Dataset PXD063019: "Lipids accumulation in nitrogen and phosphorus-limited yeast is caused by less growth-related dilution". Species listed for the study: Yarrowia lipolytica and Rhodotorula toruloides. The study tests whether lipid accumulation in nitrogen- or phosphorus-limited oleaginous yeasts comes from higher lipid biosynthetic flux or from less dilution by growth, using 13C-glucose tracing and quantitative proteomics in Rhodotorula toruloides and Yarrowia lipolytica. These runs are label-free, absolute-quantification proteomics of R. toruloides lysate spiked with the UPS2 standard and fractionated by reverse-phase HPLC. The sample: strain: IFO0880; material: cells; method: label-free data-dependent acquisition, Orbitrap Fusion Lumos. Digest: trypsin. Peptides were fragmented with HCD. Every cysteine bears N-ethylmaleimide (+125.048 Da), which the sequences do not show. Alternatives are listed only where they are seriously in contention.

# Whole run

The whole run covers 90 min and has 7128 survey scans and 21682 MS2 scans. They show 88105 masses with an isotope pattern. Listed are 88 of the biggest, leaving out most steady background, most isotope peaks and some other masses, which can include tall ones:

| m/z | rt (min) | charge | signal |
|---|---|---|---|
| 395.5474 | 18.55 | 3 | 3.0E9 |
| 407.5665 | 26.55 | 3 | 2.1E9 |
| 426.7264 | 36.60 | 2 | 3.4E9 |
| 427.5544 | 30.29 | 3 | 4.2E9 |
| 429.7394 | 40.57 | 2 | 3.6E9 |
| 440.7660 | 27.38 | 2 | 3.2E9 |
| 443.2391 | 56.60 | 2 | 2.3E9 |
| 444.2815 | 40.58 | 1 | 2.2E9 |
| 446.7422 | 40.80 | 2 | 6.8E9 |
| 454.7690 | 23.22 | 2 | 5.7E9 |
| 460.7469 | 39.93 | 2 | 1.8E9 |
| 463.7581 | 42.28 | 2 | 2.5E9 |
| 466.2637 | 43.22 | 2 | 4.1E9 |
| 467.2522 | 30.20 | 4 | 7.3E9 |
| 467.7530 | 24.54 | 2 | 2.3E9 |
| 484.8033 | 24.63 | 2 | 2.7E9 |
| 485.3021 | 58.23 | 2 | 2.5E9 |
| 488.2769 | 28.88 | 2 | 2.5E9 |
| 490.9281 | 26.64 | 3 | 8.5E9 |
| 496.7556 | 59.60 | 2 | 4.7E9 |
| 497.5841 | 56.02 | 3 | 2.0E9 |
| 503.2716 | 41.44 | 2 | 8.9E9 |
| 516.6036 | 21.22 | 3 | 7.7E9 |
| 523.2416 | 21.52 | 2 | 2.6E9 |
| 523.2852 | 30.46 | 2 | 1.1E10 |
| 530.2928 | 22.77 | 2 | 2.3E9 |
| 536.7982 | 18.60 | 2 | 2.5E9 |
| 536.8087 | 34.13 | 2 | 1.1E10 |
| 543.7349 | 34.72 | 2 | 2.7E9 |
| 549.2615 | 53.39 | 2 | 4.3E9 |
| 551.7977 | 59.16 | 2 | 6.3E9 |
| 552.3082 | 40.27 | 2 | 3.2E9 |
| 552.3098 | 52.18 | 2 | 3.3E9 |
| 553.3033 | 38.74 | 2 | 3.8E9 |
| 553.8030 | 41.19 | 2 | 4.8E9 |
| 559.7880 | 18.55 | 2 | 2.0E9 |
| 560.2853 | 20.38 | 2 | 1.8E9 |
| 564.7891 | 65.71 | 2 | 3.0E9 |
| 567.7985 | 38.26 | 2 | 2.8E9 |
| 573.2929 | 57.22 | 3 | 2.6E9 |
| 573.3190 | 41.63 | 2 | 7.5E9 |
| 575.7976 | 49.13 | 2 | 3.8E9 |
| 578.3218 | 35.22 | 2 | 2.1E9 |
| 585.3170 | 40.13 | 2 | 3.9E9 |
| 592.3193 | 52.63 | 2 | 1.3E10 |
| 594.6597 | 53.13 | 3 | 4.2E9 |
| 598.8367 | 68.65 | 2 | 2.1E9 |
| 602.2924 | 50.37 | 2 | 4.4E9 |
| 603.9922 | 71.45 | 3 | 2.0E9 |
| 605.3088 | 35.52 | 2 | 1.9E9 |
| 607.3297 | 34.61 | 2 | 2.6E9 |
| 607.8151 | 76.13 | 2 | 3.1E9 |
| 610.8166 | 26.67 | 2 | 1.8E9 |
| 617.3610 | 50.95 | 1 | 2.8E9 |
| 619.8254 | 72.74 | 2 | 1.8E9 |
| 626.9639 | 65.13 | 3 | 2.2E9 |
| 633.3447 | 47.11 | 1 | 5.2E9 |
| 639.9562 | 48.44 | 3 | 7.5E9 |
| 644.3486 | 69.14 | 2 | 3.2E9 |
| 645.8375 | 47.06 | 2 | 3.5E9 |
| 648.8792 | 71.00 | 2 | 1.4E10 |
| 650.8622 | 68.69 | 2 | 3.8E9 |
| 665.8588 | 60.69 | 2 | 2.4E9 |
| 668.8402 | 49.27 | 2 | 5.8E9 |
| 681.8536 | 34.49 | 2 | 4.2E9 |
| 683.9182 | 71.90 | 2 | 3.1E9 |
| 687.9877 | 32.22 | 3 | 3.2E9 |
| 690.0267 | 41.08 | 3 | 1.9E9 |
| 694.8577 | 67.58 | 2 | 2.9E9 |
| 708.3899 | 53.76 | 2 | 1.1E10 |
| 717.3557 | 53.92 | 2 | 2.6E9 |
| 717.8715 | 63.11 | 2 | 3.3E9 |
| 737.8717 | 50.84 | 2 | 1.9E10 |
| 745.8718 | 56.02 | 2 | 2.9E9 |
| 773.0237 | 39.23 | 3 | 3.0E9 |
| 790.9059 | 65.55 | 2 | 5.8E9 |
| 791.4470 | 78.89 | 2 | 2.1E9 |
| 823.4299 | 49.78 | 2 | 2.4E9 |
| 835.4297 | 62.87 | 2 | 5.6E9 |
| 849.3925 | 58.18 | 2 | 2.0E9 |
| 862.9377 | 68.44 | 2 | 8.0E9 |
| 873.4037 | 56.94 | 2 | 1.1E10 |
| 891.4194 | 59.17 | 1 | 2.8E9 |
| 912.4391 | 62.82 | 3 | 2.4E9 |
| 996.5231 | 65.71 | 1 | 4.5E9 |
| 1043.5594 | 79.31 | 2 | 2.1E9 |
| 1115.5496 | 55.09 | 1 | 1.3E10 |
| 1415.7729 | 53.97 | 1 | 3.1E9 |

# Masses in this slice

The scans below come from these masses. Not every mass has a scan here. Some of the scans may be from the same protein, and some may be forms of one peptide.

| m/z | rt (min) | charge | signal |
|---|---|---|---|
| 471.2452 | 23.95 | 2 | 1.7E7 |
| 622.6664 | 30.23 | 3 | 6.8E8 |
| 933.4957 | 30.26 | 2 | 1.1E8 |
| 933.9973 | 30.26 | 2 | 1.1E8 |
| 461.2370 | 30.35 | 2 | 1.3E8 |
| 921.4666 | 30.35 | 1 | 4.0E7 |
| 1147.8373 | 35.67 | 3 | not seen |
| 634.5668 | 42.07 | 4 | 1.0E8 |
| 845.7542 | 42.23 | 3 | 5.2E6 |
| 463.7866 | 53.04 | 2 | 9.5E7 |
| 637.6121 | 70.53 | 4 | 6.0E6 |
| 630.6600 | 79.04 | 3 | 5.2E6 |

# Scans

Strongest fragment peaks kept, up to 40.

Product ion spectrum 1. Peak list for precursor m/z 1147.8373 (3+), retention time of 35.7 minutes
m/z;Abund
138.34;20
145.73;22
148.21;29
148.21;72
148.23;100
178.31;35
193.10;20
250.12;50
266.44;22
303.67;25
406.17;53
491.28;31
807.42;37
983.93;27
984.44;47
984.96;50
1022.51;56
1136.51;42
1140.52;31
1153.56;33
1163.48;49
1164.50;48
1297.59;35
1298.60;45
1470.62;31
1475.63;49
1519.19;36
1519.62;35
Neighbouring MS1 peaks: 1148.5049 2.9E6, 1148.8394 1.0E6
Candidate peptides: no confident match

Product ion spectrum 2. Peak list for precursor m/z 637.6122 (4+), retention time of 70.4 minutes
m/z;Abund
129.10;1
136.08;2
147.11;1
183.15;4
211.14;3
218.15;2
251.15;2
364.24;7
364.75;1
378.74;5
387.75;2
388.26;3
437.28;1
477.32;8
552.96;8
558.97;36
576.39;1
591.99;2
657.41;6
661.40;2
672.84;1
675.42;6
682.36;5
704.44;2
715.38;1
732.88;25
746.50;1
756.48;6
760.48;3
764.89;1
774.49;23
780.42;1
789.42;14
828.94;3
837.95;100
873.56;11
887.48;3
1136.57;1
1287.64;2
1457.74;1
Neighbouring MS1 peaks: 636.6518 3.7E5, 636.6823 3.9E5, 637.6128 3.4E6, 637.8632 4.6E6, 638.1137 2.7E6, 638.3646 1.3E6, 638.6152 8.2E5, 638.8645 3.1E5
Candidate peptides:
* LHIIPTVVPLTARPGSAYGTDGLAK, probability 99%
From: BY PROTMAP: gi|472586464|gb|EMS23992.1| MHYT domain signaling protein [Rhodosporidium toruloides NP11] gi|647397447|emb|CDR40447.1| RHTO0S05e03642g1_1 [Rhodosporidium toruloides] (FGENESH: predicted gene_6.394, A0A0K3CK61)
Peaks accounted for: 147.11 y1, 218.15 y2, 388.26 y4, 1136.57 y12, 682.36 y14 2+, 732.88 y15 2+, 789.42 y16 2+, 837.95 y17 2+, 558.97 y17 3+, 887.48 y18 2+, 591.99 y18 3+, 251.15 b2, 364.24 b3, 477.32 b4, 675.42 b6, 774.49 b7, 387.75 b7 2+, 873.56 b8, 437.28 b8 2+, 129.10 y1-H2O, 780.42 y16-H2O 2+, 828.94 y17-H2O 2+, 657.41 b6-H2O, 756.48 b7-H2O, 378.74 b7-H2O 2+, 746.50 a7, 183.15 internal IP-CO, 211.14 internal IP, 136.08 Y immonium

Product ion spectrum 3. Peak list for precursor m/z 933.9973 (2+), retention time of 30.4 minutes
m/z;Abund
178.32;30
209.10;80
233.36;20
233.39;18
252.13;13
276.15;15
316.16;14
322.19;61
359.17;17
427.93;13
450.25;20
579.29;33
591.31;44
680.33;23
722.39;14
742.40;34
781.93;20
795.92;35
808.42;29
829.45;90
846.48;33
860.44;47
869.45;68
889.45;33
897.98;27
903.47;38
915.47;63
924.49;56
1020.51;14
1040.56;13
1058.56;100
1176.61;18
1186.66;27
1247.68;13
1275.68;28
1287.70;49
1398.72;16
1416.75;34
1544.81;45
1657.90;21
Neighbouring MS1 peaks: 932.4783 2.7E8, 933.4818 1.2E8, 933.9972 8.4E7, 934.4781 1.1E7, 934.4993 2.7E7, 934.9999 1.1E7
Candidate peptides:
* AHLQETKPDRVPAFEK picked at isotope +1, probability 99%
From: Translationally-controlled tumor protein homolog (FGENESH: predicted gene_1.141, A0A0K3C766)
Peaks accounted for: 276.15 y2, 591.31 y5, 846.48 y7, 1058.56 y9, 1186.66 y10, 1287.70 y11, 1416.75 y12, 1544.81 y13, 1657.90 y14, 829.45 y14 2+, 897.98 y15 2+, 209.10 b2, 322.19 b3, 450.25 b4, 579.29 b5, 680.33 b6, 808.42 b7, 1020.51 b9, 1176.61 b10, 1275.68 b11, 722.39 b13 2+, 795.92 b14 2+, 860.44 b15 2+, 1040.56 y9-H2O, 924.49 p-H2O 2+

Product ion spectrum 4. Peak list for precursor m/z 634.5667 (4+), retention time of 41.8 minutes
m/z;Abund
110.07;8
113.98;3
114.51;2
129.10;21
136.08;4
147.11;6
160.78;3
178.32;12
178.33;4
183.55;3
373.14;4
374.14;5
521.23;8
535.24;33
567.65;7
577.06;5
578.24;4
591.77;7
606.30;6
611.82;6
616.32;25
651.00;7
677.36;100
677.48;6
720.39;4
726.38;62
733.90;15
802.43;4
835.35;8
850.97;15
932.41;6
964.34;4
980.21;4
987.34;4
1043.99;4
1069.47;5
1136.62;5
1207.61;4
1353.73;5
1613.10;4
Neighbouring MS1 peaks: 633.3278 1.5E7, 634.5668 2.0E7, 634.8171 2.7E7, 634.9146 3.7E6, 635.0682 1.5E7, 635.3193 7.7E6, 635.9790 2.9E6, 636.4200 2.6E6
Candidate peptides:
* DDKPESYPHIPLNRPGTAEEAAK, probability 90%
From: 3-oxoacyl-[acyl-carrier-protein] reductase (AAT19DRAFT_10551, A0A2S9ZZ46)
Peaks accounted for: 147.11 y1, 1353.73 y13, 677.36 y13 2+, 733.90 y14 2+, 802.43 y15 2+, 850.97 y16 2+, 567.65 y16 3+, 651.00 y18 3+, 726.38 y20 3+, 577.06 y21 4+, 835.35 b7, 932.41 b8, 1069.47 b9, 535.24 b9 2+, 591.77 b10 2+, 606.30 b16 3+, 129.10 y1-H2O, 110.07 H immonium, 136.08 Y immonium

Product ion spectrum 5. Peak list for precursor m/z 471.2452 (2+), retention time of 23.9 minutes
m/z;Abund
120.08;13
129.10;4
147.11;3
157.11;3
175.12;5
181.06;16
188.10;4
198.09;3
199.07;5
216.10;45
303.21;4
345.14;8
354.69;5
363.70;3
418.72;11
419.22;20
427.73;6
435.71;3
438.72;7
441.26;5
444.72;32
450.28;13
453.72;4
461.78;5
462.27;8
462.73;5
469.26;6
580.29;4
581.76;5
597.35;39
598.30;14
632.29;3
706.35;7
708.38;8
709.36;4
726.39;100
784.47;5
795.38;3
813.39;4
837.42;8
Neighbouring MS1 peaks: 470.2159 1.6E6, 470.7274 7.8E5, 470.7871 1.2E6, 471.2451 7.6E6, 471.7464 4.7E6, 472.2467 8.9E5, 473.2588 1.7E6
Candidate peptides:
* SQEFFRK, probability 99%
From: DNA polymerase alpha subunit B (FGENESH: predicted gene_1.15, A0A0K3C3I5)
Peaks accounted for: 147.11 y1, 303.21 y2, 450.28 y3, 597.35 y4, 726.39 y5, 363.70 y5 2+, 427.73 y6 2+, 216.10 b2, 345.14 b3, 795.38 b6, 129.10 y1-H2O, 708.38 y5-H2O, 354.69 y5-H2O 2+, 837.42 y6-NH3, 418.72 y6-H2O 2+, 419.22 y6-NH3 2+, 198.09 b2-H2O, 199.07 b2-NH3, 188.10 a2, 462.73 p-NH3 2+, 120.08 F immonium

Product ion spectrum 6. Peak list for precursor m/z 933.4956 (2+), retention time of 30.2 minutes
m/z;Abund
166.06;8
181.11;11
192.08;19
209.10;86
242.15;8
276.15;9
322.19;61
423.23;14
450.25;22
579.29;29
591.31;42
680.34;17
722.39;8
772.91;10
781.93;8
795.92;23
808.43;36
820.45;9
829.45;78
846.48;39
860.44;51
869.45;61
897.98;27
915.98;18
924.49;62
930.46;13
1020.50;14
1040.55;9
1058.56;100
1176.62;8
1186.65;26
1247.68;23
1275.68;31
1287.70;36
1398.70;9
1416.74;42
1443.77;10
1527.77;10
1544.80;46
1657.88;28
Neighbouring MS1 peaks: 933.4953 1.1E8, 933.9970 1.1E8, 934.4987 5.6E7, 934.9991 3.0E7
Candidate peptides:
* AHLQETKPDRVPAFEK, probability 99%
From: Translationally-controlled tumor protein homolog (FGENESH: predicted gene_1.141, A0A0K3C766)
Peaks accounted for: 276.15 y2, 423.23 y3, 591.31 y5, 846.48 y7, 1058.56 y9, 1186.65 y10, 1287.70 y11, 1416.74 y12, 1544.80 y13, 772.91 y13 2+, 1657.88 y14, 829.45 y14 2+, 897.98 y15 2+, 209.10 b2, 322.19 b3, 450.25 b4, 579.29 b5, 680.34 b6, 808.43 b7, 1020.50 b9, 1176.62 b10, 1275.68 b11, 1443.77 b13, 722.39 b13 2+, 795.92 b14 2+, 860.44 b15 2+, 1040.55 y9-H2O, 1527.77 y13-NH3, 820.45 y14-H2O 2+, 181.11 a2, 1247.68 a11, 924.49 p-H2O 2+, 242.15 internal LQ

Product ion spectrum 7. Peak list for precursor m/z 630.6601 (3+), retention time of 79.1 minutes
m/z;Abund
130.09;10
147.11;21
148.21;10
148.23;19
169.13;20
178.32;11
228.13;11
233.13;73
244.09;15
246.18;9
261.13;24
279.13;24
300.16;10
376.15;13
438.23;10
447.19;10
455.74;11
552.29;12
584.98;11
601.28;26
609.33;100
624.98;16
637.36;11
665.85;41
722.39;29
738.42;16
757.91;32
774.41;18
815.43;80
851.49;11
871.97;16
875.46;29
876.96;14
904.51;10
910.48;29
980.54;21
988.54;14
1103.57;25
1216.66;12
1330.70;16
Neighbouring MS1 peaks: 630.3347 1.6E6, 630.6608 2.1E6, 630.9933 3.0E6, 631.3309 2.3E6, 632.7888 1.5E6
Candidate peptides:
* M[Oxidation]LDALNLDITHYDLVK, probability 99%
From: DNA polymerase alpha subunit B (FGENESH: predicted gene_1.15, A0A0K3C3I5)
Peaks accounted for: 147.11 y1, 246.18 y2, 637.36 y5, 774.41 y6, 875.46 y7, 438.23 y7 2+, 988.54 y8, 1103.57 y9, 552.29 y9 2+, 1216.66 y10, 1330.70 y11, 665.85 y11 2+, 722.39 y12 2+, 757.91 y13 2+, 815.43 y14 2+, 871.97 y15 2+, 261.13 b2, 376.15 b3, 447.19 b4, 130.09 y1-NH3, 233.13 a2, 609.33 p-CH4SO 3+, 228.13 internal LN, 300.16 internal LDA

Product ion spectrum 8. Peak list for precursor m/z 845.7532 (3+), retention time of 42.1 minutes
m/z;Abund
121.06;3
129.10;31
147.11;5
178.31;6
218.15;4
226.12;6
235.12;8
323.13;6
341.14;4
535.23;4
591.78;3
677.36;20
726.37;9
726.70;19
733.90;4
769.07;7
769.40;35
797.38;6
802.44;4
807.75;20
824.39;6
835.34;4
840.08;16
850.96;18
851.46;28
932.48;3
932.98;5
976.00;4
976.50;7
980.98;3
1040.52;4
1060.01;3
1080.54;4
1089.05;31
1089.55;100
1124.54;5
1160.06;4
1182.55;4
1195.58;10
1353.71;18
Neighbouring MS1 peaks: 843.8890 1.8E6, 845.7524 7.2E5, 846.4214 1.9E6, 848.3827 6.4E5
The same neutral mass as scan 4, at another charge and at about the same time. The peaks in common include that scan's b10 2+, y1, y13, y13 2+, y14 2+, y15 2+, y16 2+ and y20 3+.
Candidate peptides:
* DDKPESYPHIPLNRPGTAEEAAK, probability 90%
From: 3-oxoacyl-[acyl-carrier-protein] reductase (AAT19DRAFT_10551, A0A2S9ZZ46)
Peaks accounted for: 147.11 y1, 218.15 y2, 1353.71 y13, 677.36 y13 2+, 733.90 y14 2+, 802.44 y15 2+, 850.96 y16 2+, 932.48 y17 2+, 976.00 y18 2+, 1040.52 y19 2+, 1089.05 y20 2+, 726.37 y20 3+, 769.07 y21 3+, 835.34 b7, 535.23 b9 2+, 1182.55 b10, 591.78 b10 2+, 129.10 y1-H2O, 1080.54 y20-NH3 2+, 341.14 b3-H2O, 840.08 p-NH3 3+, 726.70 y20 3+ isotope, 851.46 y16 2+ isotope, 932.98 y17 2+ isotope, 976.50 y18 2+ isotope

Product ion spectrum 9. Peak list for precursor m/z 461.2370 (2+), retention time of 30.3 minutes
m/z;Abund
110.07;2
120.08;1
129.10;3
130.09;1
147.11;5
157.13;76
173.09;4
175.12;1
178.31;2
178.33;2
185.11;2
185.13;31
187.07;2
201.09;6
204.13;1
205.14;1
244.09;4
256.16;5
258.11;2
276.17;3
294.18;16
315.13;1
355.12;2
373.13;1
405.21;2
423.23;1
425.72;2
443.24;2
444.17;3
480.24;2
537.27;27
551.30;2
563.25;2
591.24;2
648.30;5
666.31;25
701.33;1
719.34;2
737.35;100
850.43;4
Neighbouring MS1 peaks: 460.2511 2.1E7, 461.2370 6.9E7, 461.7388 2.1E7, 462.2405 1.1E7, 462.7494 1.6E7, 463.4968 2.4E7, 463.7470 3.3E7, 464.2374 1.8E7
Candidate peptides:
* ALAEGGEFK, probability 99%
From: Spb1 C-terminal domain-domain containing protein (AAT19DRAFT_14186, A0A2T0AAY0)
Peaks accounted for: 147.11 y1, 294.18 y2, 423.23 y3, 480.24 y4, 537.27 y5, 666.31 y6, 737.35 y7, 850.43 y8, 425.72 y8 2+, 185.13 b2, 256.16 b3, 129.10 y1-H2O, 130.09 y1-NH3, 276.17 y2-H2O, 405.21 y3-H2O, 648.30 y6-H2O, 719.34 y7-H2O, 157.13 a2, 173.09 internal AE-CO, 187.07 internal EG, 201.09 internal AE, 244.09 internal EGG, 258.11 internal AEG, 315.13 internal AEGG, 373.13 internal EGGE, 120.08 F immonium

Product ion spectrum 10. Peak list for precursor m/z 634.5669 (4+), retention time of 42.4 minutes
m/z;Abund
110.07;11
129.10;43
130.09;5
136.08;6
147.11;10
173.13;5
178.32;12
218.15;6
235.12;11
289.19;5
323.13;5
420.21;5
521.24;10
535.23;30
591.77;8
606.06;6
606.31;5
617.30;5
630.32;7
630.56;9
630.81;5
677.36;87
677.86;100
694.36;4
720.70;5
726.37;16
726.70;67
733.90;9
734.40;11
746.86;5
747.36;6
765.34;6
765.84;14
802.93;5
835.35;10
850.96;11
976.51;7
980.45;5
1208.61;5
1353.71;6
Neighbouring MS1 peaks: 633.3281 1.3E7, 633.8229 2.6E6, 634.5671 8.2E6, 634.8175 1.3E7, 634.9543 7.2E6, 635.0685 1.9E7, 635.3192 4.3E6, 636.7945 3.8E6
Same neutral mass as scan 8, at another charge and at about the same time. Shared peaks include scan 8's b10 2+, y1, y2, y13, y13 2+, y14 2+, y16 2+ and y20 3+.
Candidate peptides:
* DDKPESYPHIPLNRPGTAEEAAK, probability 90%
From: 3-oxoacyl-[acyl-carrier-protein] reductase (AAT19DRAFT_10551, A0A2S9ZZ46)
Peaks accounted for: 147.11 y1, 218.15 y2, 289.19 y3, 1353.71 y13, 677.36 y13 2+, 733.90 y14 2+, 850.96 y16 2+, 726.37 y20 3+, 835.35 b7, 535.23 b9 2+, 591.77 b10 2+, 129.10 y1-H2O, 130.09 y1-NH3, 110.07 H immonium, 136.08 Y immonium, 677.86 y13 2+ isotope, 734.40 y14 2+ isotope

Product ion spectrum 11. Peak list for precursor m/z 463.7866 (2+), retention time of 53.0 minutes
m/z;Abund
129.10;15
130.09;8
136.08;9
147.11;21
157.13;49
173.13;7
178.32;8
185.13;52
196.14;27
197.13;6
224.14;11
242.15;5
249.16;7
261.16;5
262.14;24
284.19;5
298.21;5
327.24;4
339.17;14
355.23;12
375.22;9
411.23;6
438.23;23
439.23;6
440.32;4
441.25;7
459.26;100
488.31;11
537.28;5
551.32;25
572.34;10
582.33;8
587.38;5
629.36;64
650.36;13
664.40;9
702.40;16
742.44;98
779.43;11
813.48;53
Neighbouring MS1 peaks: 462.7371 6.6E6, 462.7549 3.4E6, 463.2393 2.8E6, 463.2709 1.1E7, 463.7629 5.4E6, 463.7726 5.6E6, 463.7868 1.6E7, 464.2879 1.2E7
Candidate peptides:
* IALGIPTGGK, probability 99%
From: 3-oxoacyl-[acyl-carrier-protein] reductase (AAT19DRAFT_10551, A0A2S9ZZ46)
Peaks accounted for: 147.11 y1, 261.16 y3, 459.26 y5, 572.34 y6, 629.36 y7, 742.44 y8, 813.48 y9, 185.13 b2, 298.21 b3, 355.23 b4, 129.10 y1-H2O, 130.09 y1-NH3, 441.25 y5-H2O, 157.13 a2, 327.24 a4, 242.15 internal ALG, 284.19 internal LGI

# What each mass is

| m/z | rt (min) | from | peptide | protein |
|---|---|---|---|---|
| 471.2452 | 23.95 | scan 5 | SQEFFRK | DNA polymerase alpha subunit B (A0A0K3C3I5) |
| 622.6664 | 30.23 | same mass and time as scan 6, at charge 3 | AHLQETKPDRVPAFEK | Translationally-controlled tumor protein homolog (A0A0K3C766) |
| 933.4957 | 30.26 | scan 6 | AHLQETKPDRVPAFEK | Translationally-controlled tumor protein homolog (A0A0K3C766) |
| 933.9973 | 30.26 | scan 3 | AHLQETKPDRVPAFEK picked at isotope +1 | Translationally-controlled tumor protein homolog (A0A0K3C766) |
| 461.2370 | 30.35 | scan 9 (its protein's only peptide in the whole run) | ALAEGGEFK | Spb1 C-terminal domain-domain containing protein (A0A2T0AAY0) (rests on one peptide) |
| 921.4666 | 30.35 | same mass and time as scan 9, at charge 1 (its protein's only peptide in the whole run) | ALAEGGEFK | Spb1 C-terminal domain-domain containing protein (A0A2T0AAY0) (rests on one peptide) |
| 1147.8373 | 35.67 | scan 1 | not assigned | - |
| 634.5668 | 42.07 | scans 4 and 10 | DDKPESYPHIPLNRPGTAEEAAK | 3-oxoacyl-[acyl-carrier-protein] reductase (A0A2S9ZZ46) |
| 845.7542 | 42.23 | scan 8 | DDKPESYPHIPLNRPGTAEEAAK | 3-oxoacyl-[acyl-carrier-protein] reductase (A0A2S9ZZ46) |
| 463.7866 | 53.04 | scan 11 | IALGIPTGGK | 3-oxoacyl-[acyl-carrier-protein] reductase (A0A2S9ZZ46) |
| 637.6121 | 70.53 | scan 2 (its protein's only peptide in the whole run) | LHIIPTVVPLTARPGSAYGTDGLAK | BY PROTMAP: gi|472586464|gb|EMS23992.1| MHYT domain signaling protein [Rhodosporidium toruloides NP11] gi|647397447|emb|CDR40447.1| RHTO0S05e03642g1_1 [Rhodosporidium toruloides] (A0A0K3CK61) (rests on one peptide) |
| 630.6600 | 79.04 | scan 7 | M[Oxidation]LDALNLDITHYDLVK | DNA polymerase alpha subunit B (A0A0K3C3I5) |

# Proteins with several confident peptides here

- Scans 4, 8, 10 and 11: 2 peptides of 3-oxoacyl-[acyl-carrier-protein] reductase (AAT19DRAFT_10551, A0A2S9ZZ46). These scans cover residues 237-246 and 249-271 of its 297 residues.
- Scans 5 and 7: 2 peptides of DNA polymerase alpha subunit B (FGENESH: predicted gene_1.15, A0A0K3C3I5). These scans cover residues 440-446 and 492-507 of its 599 residues.